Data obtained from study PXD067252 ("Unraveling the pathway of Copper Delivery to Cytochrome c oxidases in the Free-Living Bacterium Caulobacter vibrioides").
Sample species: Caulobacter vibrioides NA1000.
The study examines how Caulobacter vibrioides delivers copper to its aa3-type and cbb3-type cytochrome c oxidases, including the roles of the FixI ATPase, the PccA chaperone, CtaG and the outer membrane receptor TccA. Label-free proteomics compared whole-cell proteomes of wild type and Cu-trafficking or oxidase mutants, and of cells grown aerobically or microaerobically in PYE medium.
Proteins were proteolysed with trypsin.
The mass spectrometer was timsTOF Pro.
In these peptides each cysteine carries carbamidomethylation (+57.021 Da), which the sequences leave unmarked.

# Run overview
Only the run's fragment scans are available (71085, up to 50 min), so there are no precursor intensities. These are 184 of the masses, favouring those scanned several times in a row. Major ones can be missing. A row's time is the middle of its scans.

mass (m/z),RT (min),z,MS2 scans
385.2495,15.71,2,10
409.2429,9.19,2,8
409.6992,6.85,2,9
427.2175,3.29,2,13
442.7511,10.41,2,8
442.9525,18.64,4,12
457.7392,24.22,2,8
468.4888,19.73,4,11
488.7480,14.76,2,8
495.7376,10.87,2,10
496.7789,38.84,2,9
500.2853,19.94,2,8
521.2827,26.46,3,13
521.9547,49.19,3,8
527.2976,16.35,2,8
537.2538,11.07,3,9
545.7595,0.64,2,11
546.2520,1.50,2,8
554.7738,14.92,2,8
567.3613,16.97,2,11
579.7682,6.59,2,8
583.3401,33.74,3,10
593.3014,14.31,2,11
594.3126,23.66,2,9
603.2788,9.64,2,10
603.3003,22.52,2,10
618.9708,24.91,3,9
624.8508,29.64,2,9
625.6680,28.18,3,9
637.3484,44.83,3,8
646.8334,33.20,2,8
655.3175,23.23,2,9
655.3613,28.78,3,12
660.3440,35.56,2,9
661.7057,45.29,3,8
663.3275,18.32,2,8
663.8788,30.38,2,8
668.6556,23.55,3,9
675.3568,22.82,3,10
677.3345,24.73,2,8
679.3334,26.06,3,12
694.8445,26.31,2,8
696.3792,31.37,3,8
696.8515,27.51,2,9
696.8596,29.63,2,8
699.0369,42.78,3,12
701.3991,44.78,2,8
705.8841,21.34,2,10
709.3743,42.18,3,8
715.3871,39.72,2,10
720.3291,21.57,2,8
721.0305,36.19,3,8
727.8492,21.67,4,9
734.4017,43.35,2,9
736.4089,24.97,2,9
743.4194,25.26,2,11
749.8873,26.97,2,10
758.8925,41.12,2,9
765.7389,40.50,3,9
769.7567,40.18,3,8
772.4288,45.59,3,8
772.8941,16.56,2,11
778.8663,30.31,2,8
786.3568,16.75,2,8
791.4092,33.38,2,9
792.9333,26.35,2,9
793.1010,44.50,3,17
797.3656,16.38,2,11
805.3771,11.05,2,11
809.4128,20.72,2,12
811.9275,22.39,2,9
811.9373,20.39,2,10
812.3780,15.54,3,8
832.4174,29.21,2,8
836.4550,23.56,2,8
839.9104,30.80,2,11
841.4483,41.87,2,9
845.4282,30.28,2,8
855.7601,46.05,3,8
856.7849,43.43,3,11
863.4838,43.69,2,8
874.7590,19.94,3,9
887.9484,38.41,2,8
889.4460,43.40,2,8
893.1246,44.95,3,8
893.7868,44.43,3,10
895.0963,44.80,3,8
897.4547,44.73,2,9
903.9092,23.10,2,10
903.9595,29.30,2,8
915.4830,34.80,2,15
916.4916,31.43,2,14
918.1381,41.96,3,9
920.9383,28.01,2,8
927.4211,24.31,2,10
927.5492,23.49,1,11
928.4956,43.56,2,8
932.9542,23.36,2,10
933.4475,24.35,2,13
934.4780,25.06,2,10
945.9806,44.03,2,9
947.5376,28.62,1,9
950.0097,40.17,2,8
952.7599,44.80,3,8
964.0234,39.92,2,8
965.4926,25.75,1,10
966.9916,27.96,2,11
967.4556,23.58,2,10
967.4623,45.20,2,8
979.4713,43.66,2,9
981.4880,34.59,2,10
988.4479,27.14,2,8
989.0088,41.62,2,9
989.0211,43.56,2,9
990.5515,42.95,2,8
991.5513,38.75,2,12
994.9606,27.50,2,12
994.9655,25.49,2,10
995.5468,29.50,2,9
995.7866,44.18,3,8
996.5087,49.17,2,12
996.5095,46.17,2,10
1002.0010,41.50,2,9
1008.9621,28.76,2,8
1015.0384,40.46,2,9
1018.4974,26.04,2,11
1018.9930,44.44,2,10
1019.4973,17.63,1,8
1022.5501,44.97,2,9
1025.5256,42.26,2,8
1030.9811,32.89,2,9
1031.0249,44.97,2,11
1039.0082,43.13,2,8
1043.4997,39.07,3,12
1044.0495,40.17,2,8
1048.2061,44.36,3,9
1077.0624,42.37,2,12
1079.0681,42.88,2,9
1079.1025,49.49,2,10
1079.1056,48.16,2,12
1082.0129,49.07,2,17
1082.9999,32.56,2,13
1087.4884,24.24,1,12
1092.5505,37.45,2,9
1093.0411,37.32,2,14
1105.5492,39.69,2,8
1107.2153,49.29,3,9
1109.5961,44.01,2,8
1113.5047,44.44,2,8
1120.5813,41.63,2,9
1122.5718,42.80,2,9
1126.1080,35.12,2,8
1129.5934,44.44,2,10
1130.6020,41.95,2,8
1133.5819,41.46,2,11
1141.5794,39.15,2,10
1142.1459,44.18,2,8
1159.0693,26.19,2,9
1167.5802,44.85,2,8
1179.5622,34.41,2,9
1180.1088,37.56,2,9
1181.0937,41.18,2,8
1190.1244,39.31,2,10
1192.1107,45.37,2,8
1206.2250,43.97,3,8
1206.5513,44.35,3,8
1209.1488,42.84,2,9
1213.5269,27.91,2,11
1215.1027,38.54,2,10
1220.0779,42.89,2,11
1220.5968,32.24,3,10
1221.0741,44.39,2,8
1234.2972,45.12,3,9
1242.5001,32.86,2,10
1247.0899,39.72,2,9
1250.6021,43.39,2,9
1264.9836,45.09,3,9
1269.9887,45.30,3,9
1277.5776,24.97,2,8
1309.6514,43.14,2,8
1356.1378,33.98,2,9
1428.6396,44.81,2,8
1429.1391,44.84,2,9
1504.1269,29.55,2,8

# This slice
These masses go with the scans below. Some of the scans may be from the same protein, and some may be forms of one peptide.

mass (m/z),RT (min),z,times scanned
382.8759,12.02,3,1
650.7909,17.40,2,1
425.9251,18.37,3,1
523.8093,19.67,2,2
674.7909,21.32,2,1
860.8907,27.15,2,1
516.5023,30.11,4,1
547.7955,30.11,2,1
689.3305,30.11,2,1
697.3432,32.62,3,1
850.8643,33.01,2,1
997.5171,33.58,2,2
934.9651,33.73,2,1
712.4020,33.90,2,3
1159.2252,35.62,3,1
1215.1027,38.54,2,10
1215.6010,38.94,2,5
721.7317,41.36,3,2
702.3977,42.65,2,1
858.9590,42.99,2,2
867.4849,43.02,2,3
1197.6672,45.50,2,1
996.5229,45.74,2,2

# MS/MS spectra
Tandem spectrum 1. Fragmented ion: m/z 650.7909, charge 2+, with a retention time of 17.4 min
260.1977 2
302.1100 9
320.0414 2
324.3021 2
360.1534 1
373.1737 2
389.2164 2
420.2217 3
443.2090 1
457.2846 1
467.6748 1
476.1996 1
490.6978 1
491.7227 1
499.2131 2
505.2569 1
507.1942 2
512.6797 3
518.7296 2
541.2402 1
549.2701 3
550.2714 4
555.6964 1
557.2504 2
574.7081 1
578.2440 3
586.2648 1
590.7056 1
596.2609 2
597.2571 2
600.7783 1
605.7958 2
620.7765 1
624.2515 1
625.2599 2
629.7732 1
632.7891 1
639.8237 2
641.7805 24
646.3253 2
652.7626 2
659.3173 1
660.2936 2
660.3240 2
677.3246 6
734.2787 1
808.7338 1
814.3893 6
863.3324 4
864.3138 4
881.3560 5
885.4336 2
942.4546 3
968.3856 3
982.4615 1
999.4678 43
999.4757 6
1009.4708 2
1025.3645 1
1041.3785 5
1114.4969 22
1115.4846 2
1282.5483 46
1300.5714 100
Fragment annotation: 260.1977 = y2 | 302.1100 = b2 | 420.2217 = y3 | 443.2090 = y7(2+) | 491.7227 = y9-17(2+) | 512.6797 = b9-17(2+) | 549.2701 = y4 | 596.2609 = a6 | 624.2515 = b6 | 641.7805 = precursor-18(2+) | 659.3173 = y5-18 | 660.2936 = y5-17 | 677.3246 = y5 | 814.3893 = y6 | 863.3324 = b8-18 | 864.3138 = b8-17 | 881.3560 = b8 | 885.4336 = y7 | 942.4546 = y8 | 999.4678 = y9 | 1041.3785 = b9 | 1114.4969 = y10 | 1300.5714 = precursor
Proposed peptides:
1. WDGGAHQECIK, almost certain
Protein: Uncharacterized protein (CCNA_00111, A0A0H3C3T1)

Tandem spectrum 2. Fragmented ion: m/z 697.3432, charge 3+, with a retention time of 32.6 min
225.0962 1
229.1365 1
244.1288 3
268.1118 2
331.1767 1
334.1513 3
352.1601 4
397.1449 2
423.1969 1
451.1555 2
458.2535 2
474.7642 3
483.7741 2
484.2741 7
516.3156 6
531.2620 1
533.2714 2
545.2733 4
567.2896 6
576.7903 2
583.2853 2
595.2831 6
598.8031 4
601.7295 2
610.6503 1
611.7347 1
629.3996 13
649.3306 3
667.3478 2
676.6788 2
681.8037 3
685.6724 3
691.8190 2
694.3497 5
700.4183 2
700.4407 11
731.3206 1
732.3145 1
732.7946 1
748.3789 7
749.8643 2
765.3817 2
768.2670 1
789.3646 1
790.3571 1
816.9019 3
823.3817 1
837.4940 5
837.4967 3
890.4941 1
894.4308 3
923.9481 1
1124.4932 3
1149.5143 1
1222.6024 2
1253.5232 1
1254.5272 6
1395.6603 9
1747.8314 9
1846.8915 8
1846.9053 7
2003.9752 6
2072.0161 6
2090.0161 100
Fragment annotation: none
Proposed peptides: no peptide assigned
Some peaks fit a peptide that may have been co-isolated: SGVVDHVAENDEHALEIVR, 3+, precursor 697.01. Ions: 244.1288 = b3 | 516.3156 = y4 | 595.2831 = b6 | 629.3996 = y5 | 694.3497 = b7 | 837.4940 = y7 | 894.4308 = b9

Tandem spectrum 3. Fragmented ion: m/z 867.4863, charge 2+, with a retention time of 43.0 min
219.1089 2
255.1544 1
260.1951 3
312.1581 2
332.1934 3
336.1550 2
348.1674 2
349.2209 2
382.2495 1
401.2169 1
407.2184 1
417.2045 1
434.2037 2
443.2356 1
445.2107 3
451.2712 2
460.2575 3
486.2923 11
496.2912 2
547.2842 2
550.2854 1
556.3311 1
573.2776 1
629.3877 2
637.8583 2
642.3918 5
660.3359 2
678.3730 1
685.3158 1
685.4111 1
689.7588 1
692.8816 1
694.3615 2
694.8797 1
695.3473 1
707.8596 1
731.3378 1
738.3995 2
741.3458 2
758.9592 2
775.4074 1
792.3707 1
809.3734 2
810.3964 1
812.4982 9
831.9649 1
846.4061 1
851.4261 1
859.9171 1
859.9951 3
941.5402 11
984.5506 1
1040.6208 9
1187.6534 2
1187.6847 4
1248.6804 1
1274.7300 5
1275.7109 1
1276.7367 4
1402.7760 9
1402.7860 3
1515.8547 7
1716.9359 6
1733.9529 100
Fragment annotation: 219.1089 = b2 | 260.1951 = y2 | 332.1934 = b3 | 443.2356 = b4-17 | 460.2575 = b4 | 486.2923 = y4 | 496.2912 = internal LRPE | 547.2842 = b5 | 637.8583 = y11(2+) | 642.3918 = y5 | 692.8816 = y12-18(2+) | 694.3615 = b6 | 775.4074 = b7-18 | 812.4982 = y7 | 831.9649 = y14(2+) | 941.5402 = y8 | 1040.6208 = y9 | 1187.6847 = y10 | 1248.6804 = b11 | 1274.7300 = y11 | 1402.7760 = y12 | 1515.8547 = y13 | 1733.9529 = precursor
Proposed peptides:
1. AFIQSFVEGLRPELK, almost certain
Protein: Short chain dehydrogenase (CCNA_02422, A0A0H3CAL7)

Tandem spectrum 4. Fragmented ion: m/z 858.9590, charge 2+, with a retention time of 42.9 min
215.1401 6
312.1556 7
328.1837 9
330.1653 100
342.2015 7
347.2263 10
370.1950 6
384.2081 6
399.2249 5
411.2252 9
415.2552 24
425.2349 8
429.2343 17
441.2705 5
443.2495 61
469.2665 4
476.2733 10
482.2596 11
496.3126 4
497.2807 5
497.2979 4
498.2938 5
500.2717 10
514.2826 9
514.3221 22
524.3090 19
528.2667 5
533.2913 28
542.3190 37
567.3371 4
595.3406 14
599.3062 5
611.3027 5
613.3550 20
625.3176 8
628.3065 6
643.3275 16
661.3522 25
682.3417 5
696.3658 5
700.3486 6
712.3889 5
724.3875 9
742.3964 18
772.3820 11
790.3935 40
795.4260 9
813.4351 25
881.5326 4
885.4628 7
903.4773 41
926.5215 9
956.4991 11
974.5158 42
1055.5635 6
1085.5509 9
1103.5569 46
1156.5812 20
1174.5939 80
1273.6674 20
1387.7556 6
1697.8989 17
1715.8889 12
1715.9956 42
Fragment annotation: none
Proposed peptides: no confident match
Some peaks fit a peptide that may have been co-isolated: TLDLVAEALEQGETVK, 2+, precursor 858.46. Ions: 215.1401 = b2 | 330.1653 = b3 | 347.2263 = y3 | 443.2495 = b4 | 476.2733 = y4 | 533.2913 = y5 | 542.3190 = b5 | 613.3550 = b6 | 661.3522 = y6 | 742.3964 = b7 | 790.3935 = y7 | 813.4351 = b8 | 903.4773 = y8 | 926.5215 = b9 | 974.5158 = y9 | 1055.5635 = b10 | 1103.5569 = y10 | 1174.5939 = y11 | 1273.6674 = y12

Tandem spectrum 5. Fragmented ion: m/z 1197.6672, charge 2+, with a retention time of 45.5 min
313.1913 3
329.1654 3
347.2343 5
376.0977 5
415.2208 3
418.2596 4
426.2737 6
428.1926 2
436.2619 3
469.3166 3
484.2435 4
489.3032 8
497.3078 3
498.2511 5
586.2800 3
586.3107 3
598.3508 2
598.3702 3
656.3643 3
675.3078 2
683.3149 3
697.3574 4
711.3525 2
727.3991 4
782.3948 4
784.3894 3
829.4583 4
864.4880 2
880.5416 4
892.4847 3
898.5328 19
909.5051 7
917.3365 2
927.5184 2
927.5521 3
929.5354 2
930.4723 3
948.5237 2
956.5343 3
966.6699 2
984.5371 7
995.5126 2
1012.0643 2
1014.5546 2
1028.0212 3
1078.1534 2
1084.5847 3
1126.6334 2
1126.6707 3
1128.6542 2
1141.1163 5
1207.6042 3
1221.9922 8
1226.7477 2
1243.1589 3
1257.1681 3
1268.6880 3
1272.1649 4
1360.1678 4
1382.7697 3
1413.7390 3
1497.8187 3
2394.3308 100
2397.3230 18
Fragment annotation: 347.2343 = y3 | 418.2596 = y4 | 426.2737 = b5 | 469.3166 = a6 | 489.3032 = y5 | 497.3078 = b6 | 598.3508 = b7 | 727.3991 = b8 | 880.5416 = y10-18 | 898.5328 = y10 | 909.5051 = b10-18 | 927.5184 = b10 | 984.5371 = b11 | 1126.6334 = y12 | 1141.1163 = y25(2+) | 1268.6880 = b14 | 2394.3308 = precursor
Proposed peptides:
1. IAGLAATETVGGQVLDPGAALAASLK, highly likely
Protein: Di-/tripeptide transporter (CCNA_03524, A0A0H3CBT4)

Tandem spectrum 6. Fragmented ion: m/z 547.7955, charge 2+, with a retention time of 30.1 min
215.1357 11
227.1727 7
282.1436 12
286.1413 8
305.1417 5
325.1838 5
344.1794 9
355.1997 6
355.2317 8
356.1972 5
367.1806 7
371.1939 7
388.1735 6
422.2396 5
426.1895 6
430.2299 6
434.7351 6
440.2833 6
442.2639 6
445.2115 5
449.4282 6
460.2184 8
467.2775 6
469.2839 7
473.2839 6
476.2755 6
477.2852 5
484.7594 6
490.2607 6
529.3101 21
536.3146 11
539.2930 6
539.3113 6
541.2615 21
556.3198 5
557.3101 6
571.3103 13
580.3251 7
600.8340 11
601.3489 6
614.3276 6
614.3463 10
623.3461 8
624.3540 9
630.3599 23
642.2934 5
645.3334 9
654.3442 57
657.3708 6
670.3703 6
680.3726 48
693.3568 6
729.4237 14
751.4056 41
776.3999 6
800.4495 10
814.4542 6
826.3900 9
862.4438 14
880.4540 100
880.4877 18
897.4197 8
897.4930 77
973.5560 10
Fragment annotation: 215.1357 = b2 | 344.1794 = b3 | 476.2755 = y4 | 539.2930 = precursor-17(2+) | 623.3461 = y5 | 680.3726 = y6 | 751.4056 = y7 | 862.4438 = y8-18 | 880.4540 = y8
Proposed peptides:
1. TLEAGFTTVR, almost certain
Protein: L-lysine/L-arginine carboxypeptidase (CCNA_02754, A0A0H3CAM5)

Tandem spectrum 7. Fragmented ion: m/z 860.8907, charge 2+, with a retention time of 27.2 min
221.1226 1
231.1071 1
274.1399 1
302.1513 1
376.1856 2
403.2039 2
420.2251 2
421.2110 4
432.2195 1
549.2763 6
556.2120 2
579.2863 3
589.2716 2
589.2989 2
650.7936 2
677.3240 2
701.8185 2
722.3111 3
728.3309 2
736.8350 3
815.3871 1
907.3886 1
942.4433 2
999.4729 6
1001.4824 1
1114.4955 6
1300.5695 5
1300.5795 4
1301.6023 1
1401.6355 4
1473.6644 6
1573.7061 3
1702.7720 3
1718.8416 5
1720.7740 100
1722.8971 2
Compared with scan 1, the neutral mass is about 420.20 Da heavier. Recurring here: that scan's y3, y4, y5, y8, y9 and y10. Moved by the same mass: that scan's b2 to 722.3111 (b6 here).
Fragment annotation: 274.1399 = internal TAT | 302.1513 = b3-18 | 403.2039 = b4-18 | 420.2251 = y3 | 421.2110 = b4 | 549.2763 = y4 | 589.2716 = b5-18 | 650.7936 = y11(2+) | 677.3240 = y5 | 722.3111 = b6 | 728.3309 = y13-17(2+) | 736.8350 = y13(2+) | 907.3886 = b9 | 942.4433 = y8 | 999.4729 = y9 | 1114.4955 = y10 | 1300.5695 = y11 | 1401.6355 = y12 | 1573.7061 = y14 | 1720.7740 = precursor
Proposed peptides:
1. FTATWDGGAHQECIK, almost certain
Protein: Uncharacterized protein (CCNA_00111, A0A0H3C3T1)

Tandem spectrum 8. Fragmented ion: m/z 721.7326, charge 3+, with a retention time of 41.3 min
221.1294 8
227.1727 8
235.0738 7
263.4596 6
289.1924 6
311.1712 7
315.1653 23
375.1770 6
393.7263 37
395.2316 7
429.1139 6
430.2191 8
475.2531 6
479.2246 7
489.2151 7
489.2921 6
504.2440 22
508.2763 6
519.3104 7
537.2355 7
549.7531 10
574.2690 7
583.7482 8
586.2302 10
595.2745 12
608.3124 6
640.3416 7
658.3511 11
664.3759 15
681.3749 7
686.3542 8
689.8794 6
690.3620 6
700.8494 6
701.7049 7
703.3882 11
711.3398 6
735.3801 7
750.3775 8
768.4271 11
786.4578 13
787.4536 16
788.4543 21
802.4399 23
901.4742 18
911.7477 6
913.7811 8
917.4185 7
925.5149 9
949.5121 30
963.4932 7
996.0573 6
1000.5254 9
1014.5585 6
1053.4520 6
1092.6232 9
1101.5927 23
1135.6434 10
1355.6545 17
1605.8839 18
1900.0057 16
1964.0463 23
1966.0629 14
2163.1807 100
Fragment annotation: 315.1653 = b3 | 393.7263 = y7(2+) | 475.2531 = b8(2+) | 504.2440 = internal DFQI | 640.3416 = internal PARDTV | 681.3749 = y12(2+) | 686.3542 = b6-17 | 703.3882 = b6 | 768.4271 = y7-18 | 786.4578 = y7 | 787.4536 = y14(2+) | 802.4399 = b7 | 901.4742 = y8 | 949.5121 = b8 | 1000.5254 = b18-17(2+) | 1014.5585 = y9 | 1101.5927 = y10 | 1900.0057 = b17-18 | 1964.0463 = y17 | 2163.1807 = precursor
Proposed peptides:
1. AKDFQIVFISIDPARDTVK, almost certain
Protein: SCO1/SenC family protein (CCNA_00249, A0A0H3C446)

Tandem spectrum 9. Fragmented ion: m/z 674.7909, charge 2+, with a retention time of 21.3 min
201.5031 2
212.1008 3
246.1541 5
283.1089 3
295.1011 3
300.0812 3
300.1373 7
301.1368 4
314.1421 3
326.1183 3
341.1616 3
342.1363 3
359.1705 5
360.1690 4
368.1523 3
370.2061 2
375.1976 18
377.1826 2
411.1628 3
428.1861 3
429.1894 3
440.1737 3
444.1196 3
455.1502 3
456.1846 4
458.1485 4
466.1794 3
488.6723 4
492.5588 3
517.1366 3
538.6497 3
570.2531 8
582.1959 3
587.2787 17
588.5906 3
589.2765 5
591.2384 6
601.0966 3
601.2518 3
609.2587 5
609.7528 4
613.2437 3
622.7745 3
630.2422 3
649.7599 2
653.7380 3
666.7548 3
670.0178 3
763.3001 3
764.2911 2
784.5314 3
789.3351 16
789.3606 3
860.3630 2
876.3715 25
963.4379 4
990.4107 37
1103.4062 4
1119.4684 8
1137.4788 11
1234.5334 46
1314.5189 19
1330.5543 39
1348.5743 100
Fragment annotation: 212.1008 = b2 | 246.1541 = y2 | 341.1616 = b3-18 | 359.1705 = b3 | 375.1976 = y3 | 456.1846 = b4-17 | 570.2531 = y5-17 | 587.2787 = y5 | 609.2587 = y11-17(2+) | 789.3351 = y7 | 876.3715 = y8 | 990.4107 = y9 | 1119.4684 = y10-18 | 1137.4788 = y10 | 1234.5334 = y11 | 1348.5743 = precursor
Proposed peptides:
1. NPFNSDSPDEAR, almost certain
Protein: L-lysine/L-arginine carboxypeptidase (CCNA_02754, A0A0H3CAM5)

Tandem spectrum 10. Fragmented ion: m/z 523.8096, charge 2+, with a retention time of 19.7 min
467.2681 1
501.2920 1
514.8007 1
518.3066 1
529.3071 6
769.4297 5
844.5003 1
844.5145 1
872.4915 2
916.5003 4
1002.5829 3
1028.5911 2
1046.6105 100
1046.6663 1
Fragment annotation: 467.2681 = y8(2+) | 514.8007 = precursor-18(2+) | 518.3066 = b4 | 529.3071 = y5 | 769.4297 = y7-17 | 844.5003 = a8 | 872.4915 = b8 | 916.5003 = y8-17 | 1046.6105 = precursor
Proposed peptides:
1. IFTRPGTVR, highly likely
Protein: Uncharacterized protein (CCNA_00111, A0A0H3C3T1)

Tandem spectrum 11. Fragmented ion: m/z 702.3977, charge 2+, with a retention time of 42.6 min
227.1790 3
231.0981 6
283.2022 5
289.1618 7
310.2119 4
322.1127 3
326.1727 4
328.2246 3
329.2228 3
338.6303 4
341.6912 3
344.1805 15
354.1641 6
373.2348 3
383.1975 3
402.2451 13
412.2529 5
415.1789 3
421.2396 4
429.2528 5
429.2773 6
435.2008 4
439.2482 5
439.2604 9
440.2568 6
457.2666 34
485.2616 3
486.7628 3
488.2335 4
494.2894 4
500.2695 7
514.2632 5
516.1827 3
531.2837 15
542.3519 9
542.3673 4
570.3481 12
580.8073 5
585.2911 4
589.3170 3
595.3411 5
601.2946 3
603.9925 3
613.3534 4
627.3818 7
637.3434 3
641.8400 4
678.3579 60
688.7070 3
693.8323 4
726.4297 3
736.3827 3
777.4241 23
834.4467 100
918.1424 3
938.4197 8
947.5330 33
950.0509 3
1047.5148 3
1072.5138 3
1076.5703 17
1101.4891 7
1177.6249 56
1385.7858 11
Fragment annotation: 227.1790 = b2 | 231.0981 = internal TE | 289.1618 = y2 | 310.2119 = b3-18 | 326.1727 = internal ITE-18 | 328.2246 = b3 | 344.1805 = internal ITE | 402.2451 = y3 | 439.2604 = b4-18 | 457.2666 = b4 | 514.2632 = y4-17 | 531.2837 = y4 | 542.3519 = a5 | 570.3481 = b5 | 580.8073 = y10-17(2+) | 589.3170 = y10(2+) | 627.3818 = b6 | 637.3434 = y11-17(2+) | 678.3579 = y5 | 726.4297 = b7 | 777.4241 = y6 | 834.4467 = y7 | 947.5330 = y8 | 1076.5703 = y9 | 1177.6249 = y10
Proposed peptides:
1. LITELGVFEINR, almost certain
Protein: Succinyl-CoA:3-ketoacid-coenzyme A transferase subunit B (CCNA_00207, A0A0H3C682)

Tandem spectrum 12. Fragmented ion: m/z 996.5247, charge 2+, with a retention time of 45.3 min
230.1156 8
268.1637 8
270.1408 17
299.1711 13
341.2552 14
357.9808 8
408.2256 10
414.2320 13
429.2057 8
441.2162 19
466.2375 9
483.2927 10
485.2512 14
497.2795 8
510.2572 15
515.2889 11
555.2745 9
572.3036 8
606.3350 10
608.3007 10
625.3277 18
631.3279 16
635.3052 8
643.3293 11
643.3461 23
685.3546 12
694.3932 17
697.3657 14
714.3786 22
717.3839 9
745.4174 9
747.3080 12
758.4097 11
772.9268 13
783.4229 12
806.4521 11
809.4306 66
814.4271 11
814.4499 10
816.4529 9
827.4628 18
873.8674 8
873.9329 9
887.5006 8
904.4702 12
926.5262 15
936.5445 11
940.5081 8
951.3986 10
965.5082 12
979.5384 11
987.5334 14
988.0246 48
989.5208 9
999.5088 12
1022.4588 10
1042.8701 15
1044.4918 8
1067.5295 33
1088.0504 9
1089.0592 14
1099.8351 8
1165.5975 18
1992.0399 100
Fragment annotation: 230.1156 = internal TGA | 268.1637 = b3-18 | 414.2320 = b4 | 497.2795 = b5-18 | 510.2572 = y4 | 515.2889 = b5 | 555.2745 = b6-17 | 572.3036 = b6 | 606.3350 = y5-17 | 625.3277 = b7-18 | 631.3279 = y12-17(2+) | 643.3461 = b7 | 694.3932 = y6 | 714.3786 = b8 | 809.4306 = y7 | 827.4628 = b9 | 904.4702 = y18(2+) | 926.5262 = b10 | 979.5384 = b11-18 | 987.5334 = precursor-18(2+) | 988.0246 = precursor-17(2+) | 1165.5975 = y11 | 1992.0399 = precursor
Proposed peptides:
1. ALTQTGAALVADADALTSFR, almost certain
Protein: Bifunctional NAD(P)H-hydrate repair enzyme (nnrE, A0A0H3C9N6)

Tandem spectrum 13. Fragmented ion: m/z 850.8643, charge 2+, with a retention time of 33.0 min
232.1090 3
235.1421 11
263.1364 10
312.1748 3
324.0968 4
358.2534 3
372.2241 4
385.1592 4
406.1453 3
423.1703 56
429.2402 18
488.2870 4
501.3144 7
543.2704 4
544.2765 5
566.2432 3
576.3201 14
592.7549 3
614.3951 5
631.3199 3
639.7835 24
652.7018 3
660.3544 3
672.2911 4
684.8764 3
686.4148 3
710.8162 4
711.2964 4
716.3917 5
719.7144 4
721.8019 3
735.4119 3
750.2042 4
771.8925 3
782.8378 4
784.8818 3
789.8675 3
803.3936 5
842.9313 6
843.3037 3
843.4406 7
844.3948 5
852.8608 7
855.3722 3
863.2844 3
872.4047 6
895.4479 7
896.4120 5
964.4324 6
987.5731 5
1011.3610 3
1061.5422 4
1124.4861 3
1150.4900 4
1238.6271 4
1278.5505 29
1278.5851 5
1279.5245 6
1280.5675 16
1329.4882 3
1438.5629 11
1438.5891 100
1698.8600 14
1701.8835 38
Fragment annotation: 235.1421 = a2 | 263.1364 = b2 | 372.2241 = y3 | 423.1703 = b3 | 429.2402 = y4 | 576.3201 = y5 | 639.7835 = y11(2+) | 711.2964 = y12-17(2+) | 1124.4861 = y9 | 1278.5505 = y11 | 1329.4882 = b11 | 1438.5891 = y12
Proposed peptides:
1. YVCPGCDCIFGPQK, highly likely
Protein: Methyltransferase (CCNA_01748, A0A0H3C8W5)

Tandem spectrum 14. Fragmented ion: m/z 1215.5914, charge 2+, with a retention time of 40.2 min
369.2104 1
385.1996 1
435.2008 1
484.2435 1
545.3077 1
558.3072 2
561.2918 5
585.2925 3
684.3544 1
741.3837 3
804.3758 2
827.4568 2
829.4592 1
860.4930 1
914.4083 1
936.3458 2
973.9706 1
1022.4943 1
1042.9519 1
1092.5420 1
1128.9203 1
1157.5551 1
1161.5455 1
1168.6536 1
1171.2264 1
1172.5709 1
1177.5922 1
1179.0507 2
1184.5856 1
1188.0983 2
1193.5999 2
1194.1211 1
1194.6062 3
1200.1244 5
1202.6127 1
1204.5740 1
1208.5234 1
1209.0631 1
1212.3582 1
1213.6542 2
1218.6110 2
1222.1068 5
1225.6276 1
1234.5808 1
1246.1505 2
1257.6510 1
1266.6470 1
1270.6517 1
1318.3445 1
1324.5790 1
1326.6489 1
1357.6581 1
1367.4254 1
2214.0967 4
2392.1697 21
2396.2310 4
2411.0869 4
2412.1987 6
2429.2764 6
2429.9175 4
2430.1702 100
Fragment annotation: 484.2435 = b5 | 561.2918 = y5 | 585.2925 = b6 | 684.3544 = b7 | 741.3837 = b8 | 804.3758 = y8 | 914.4083 = y9-18 | 973.9706 = y19(2+) | 1266.6470 = b13-18 | 2214.0967 = y22 | 2430.1702 = precursor
Proposed peptides:
1. SEPAVTVGGPFELVDQN[Deamidated]GAPTSEK, more likely than not
Protein: SCO1/SenC family protein (CCNA_00249, A0A0H3C446), if the peptide is right

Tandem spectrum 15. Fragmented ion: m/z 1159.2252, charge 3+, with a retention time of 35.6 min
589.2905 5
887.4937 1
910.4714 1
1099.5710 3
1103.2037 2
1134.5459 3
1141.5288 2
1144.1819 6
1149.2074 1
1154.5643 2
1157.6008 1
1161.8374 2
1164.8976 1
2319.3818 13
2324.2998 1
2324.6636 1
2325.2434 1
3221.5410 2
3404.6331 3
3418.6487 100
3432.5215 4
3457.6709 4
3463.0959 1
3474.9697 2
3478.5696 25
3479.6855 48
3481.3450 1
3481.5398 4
Fragment annotation: none
Proposed peptides: none found

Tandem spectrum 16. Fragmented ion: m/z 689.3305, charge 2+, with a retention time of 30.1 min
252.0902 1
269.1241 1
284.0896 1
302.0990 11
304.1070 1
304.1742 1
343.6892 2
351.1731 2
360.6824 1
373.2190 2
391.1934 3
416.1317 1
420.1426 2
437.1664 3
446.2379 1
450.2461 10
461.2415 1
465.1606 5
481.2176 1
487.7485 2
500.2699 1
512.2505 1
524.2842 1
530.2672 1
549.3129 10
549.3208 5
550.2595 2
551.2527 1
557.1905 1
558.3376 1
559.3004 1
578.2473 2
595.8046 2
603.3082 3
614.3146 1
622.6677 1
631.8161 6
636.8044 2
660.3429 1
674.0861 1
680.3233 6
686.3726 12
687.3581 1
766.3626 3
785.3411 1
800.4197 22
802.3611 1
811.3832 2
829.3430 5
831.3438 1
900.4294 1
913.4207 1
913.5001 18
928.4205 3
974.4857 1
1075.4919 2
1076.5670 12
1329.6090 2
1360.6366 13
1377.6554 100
Fragment annotation: 284.0896 = b3-18 | 302.0990 = b3 | 343.6892 = y5(2+) | 437.1664 = a4 | 450.2461 = y3 | 465.1606 = b4 | 530.2672 = y8-17(2+) | 549.3129 = y4 | 578.2473 = b5 | 603.3082 = y9(2+) | 631.8161 = y10(2+) | 680.3233 = precursor-18(2+) | 686.3726 = y5 | 800.4197 = y6 | 829.3430 = b7 | 913.5001 = y7 | 928.4205 = b8 | 1075.4919 = b9 | 1076.5670 = y8 | 1377.6554 = precursor
Proposed peptides:
1. DGEYINHVFQR, almost certain
Protein: Methyltransferase (CCNA_01748, A0A0H3C8W5)

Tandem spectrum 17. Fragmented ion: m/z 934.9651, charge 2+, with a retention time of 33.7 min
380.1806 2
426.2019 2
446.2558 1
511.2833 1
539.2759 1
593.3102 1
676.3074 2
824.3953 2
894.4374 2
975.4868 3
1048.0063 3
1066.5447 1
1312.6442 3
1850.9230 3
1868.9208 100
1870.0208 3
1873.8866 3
Fragment annotation: 446.2558 = y4 | 539.2759 = b6-18 | 676.3074 = y6 | 975.4868 = y9
Proposed peptides:
1. AGVDTIEHASLVDDEGIK, about even
Protein: L-lysine/L-arginine carboxypeptidase (CCNA_02754, A0A0H3CAM5), if the peptide is right

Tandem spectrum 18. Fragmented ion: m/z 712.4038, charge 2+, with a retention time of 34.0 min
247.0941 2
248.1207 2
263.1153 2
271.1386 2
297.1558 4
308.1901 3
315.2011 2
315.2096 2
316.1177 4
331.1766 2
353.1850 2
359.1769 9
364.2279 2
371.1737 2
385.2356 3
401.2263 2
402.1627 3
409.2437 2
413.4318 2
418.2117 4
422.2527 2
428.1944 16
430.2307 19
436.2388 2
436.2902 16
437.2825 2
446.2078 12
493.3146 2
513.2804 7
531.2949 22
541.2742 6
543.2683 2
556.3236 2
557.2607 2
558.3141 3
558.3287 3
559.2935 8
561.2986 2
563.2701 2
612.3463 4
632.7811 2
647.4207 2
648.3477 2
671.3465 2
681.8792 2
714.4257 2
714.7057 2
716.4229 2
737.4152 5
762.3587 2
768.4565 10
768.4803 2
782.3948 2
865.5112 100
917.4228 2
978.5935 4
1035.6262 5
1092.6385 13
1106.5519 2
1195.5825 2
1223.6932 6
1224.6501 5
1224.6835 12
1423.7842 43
Fragment annotation: 359.1769 = internal IMGG | 371.1737 = b4-18 | 418.2117 = a5 | 428.1944 = b5-18 | 430.2307 = y4 | 436.2902 = internal PPLK | 446.2078 = b5 | 493.3146 = internal PLKPG | 531.2949 = a6 | 541.2742 = b6-18 | 558.3287 = y5 | 559.2935 = b6 | 612.3463 = y12(2+) | 768.4565 = y7 | 865.5112 = y8 | 978.5935 = y9 | 1035.6262 = y10 | 1092.6385 = y11 | 1223.6932 = y12
Proposed peptides:
1. SIMGGLPPLKPGEK, almost certain
Protein: Uncharacterized protein (CCNA_02197, A0A0H3C8G3)

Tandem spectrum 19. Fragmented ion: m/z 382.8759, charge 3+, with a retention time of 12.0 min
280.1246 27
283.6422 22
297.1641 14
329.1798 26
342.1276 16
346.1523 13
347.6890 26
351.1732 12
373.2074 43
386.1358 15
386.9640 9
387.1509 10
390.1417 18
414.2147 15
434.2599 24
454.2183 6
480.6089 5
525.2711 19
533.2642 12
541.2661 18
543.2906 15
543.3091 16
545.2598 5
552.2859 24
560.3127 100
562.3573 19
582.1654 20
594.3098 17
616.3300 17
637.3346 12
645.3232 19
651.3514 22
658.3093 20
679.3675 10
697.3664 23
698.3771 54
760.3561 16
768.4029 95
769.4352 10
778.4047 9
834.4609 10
Fragment annotation: 329.1798 = internal ASGI | 543.2906 = y6-17 | 560.3127 = y6 | 679.3675 = y7-18 | 697.3664 = y7 | 768.4029 = y8
Proposed peptides:
1. VAAHAHGASGIR, highly likely
Protein: L-lysine/L-arginine carboxypeptidase (CCNA_02754, A0A0H3CAM5)

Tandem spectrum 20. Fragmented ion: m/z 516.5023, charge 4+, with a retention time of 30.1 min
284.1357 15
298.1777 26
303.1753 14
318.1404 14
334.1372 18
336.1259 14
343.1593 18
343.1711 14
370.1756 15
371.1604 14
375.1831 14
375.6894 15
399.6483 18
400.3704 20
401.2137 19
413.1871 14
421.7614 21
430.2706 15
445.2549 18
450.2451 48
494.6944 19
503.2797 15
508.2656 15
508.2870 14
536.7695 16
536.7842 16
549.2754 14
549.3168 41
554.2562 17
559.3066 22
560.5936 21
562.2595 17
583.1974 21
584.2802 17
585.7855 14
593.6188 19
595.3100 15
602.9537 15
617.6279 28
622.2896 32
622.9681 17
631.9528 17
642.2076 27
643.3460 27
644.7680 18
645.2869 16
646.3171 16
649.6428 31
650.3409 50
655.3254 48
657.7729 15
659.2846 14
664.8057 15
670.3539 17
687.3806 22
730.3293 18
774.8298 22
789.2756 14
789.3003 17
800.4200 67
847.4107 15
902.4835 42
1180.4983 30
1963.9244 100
Relative to scan 16, this peptide measures about 685.33 Da heavier. Recurring here: that scan's y3, y4 and y6.
Fragment annotation: 303.1753 = y2 | 450.2451 = y3 | 549.3168 = y4 | 622.2896 = y15(3+) | 655.3254 = y16(3+) | 800.4200 = y6 | 1963.9244 = y16
Proposed peptides:
1. VVDSERDGEYINHVFQR, highly likely
Protein: Methyltransferase (CCNA_01748, A0A0H3C8W5)

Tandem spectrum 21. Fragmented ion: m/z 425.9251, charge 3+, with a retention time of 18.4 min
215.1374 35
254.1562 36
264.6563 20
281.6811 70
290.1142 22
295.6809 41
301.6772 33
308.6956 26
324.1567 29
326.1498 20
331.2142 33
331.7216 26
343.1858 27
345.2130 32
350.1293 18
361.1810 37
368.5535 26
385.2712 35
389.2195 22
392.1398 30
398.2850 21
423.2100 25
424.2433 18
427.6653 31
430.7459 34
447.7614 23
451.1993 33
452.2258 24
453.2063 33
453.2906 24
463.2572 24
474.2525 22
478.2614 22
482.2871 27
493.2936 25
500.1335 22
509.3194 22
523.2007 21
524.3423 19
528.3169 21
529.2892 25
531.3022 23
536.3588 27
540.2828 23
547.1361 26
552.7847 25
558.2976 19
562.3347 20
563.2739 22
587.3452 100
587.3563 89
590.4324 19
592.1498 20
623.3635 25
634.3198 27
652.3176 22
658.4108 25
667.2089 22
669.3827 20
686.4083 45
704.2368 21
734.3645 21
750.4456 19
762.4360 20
Fragment annotation: 295.6809 = b5(2+) | 345.2130 = b6(2+) | 361.1810 = y3 | 447.7614 = y8(2+) | 453.2906 = b4 | 587.3563 = y5 | 669.3827 = y6-17 | 686.4083 = y6
Proposed peptides:
1. RKPAHVLIEGR, almost certain
Protein: Bifunctional NAD(P)H-hydrate repair enzyme (nnrE, A0A0H3C9N6)

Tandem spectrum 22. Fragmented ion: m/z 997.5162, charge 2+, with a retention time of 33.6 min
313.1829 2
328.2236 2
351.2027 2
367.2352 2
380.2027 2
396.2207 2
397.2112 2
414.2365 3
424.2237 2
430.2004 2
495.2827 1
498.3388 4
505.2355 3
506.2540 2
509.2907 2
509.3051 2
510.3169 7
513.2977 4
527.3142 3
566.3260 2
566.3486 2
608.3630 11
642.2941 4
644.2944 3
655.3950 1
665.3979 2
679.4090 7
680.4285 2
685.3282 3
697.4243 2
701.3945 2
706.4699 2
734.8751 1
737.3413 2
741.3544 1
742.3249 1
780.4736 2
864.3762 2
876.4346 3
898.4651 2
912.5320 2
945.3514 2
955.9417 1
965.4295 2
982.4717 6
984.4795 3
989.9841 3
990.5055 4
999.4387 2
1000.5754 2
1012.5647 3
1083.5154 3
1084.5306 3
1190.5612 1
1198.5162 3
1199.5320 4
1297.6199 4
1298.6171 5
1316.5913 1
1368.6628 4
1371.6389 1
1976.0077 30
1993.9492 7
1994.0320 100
Fragment annotation: 313.1829 = b3 | 396.2207 = b4-18 | 397.2112 = b4-17 | 414.2365 = b4 | 430.2004 = y4-18 | 505.2355 = y5 | 509.3051 = b5-18 | 527.3142 = b5 | 642.2941 = y6 | 679.4090 = b7-18 | 697.4243 = b7 | 741.3544 = y7 | 965.4295 = y10-17 | 982.4717 = y10 | 1012.5647 = b10 | 1083.5154 = y11 | 1297.6199 = y13 | 1298.6171 = y13 M+1 | 1368.6628 = y14 | 1994.0320 = precursor
Proposed peptides:
1. QALTIVAVDTPSGVHGDTGR, almost certain
Protein: Bifunctional NAD(P)H-hydrate repair enzyme (nnrE, A0A0H3C9N6)

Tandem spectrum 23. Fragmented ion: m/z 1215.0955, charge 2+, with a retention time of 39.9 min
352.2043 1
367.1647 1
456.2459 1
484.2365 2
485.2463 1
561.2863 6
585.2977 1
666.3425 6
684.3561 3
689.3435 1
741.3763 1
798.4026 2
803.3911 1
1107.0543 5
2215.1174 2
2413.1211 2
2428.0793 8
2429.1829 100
Fragment annotation: 367.1647 = b4-18 | 456.2459 = a5 | 484.2365 = b5 | 561.2863 = y5 | 666.3425 = b7-18 | 684.3561 = b7 | 689.3435 = y7 | 741.3763 = b8 | 798.4026 = b9 | 803.3911 = y8 | 1107.0543 = y22(2+) | 2429.1829 = precursor
Proposed peptides:
1. SEPAVTVGGPFELVDQNGAPTSEK, highly likely
Protein: SCO1/SenC family protein (CCNA_00249, A0A0H3C446)

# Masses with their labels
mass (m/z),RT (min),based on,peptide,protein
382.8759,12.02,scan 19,VAAHAHGASGIR,L-lysine/L-arginine carboxypeptidase (A0A0H3CAM5)
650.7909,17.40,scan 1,WDGGAHQECIK,Uncharacterized protein (A0A0H3C3T1)
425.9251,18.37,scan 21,RKPAHVLIEGR,nnrE
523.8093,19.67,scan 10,IFTRPGTVR,Uncharacterized protein (A0A0H3C3T1)
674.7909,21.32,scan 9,NPFNSDSPDEAR,L-lysine/L-arginine carboxypeptidase (A0A0H3CAM5)
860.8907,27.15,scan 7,FTATWDGGAHQECIK,Uncharacterized protein (A0A0H3C3T1)
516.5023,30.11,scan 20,VVDSERDGEYINHVFQR,Methyltransferase (A0A0H3C8W5)
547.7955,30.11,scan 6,TLEAGFTTVR,L-lysine/L-arginine carboxypeptidase (A0A0H3CAM5)
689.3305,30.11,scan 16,DGEYINHVFQR,Methyltransferase (A0A0H3C8W5)
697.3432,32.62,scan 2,unlabelled,-
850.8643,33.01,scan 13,YVCPGCDCIFGPQK,Methyltransferase (A0A0H3C8W5)
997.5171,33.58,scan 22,QALTIVAVDTPSGVHGDTGR,nnrE
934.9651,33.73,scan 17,AGVDTIEHASLVDDEGIK (uncertain),"L-lysine/L-arginine carboxypeptidase (A0A0H3CAM5), if the peptide is right"
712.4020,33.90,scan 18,SIMGGLPPLKPGEK,Uncharacterized protein (A0A0H3C8G3)
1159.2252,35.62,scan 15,unlabelled,-
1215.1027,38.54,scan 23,SEPAVTVGGPFELVDQNGAPTSEK,SCO1/SenC family protein (A0A0H3C446)
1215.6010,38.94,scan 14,SEPAVTVGGPFELVDQN[Deamidated]GAPTSEK (uncertain),"SCO1/SenC family protein (A0A0H3C446), if the peptide is right"
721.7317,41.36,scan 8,AKDFQIVFISIDPARDTVK,SCO1/SenC family protein (A0A0H3C446)
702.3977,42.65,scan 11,LITELGVFEINR,Succinyl-CoA:3-ketoacid-coenzyme A transferase subunit B (A0A0H3C682)
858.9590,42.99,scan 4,unlabelled,-
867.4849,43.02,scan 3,AFIQSFVEGLRPELK,Short chain dehydrogenase (A0A0H3CAL7)
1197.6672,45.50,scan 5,IAGLAATETVGGQVLDPGAALAASLK,Di-/tripeptide transporter (A0A0H3CBT4)
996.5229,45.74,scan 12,ALTQTGAALVADADALTSFR,nnrE

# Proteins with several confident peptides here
- Scans 1, 7 and 10: 3 peptides of Uncharacterized protein (CCNA_00111, A0A0H3C3T1). These scans cover residues 55-69 and 142-150 of its 248 residues.
- Scans 6, 9 and 19: 3 peptides of L-lysine/L-arginine carboxypeptidase (CCNA_02754, A0A0H3CAM5). These scans cover residues 126-135, 188-199 and 252-263 of its 432 residues. Scan 17 may belong here too.
- Scans 8 and 23: 2 peptides of SCO1/SenC family protein (CCNA_00249, A0A0H3C446). These scans cover residues 31-54 and 92-110 of its 196 residues. Scan 14 may belong here too.
- Scans 12, 21 and 22: 3 peptides of Bifunctional NAD(P)H-hydrate repair enzyme (nnrE, A0A0H3C9N6). These scans cover residues 140-159, 177-187 and 321-340 of its 483 residues.
- Scans 13, 16 and 20: 3 peptides of Methyltransferase (CCNA_01748, A0A0H3C8W5). These scans cover residues 117-130 and 292-308 of its 309 residues.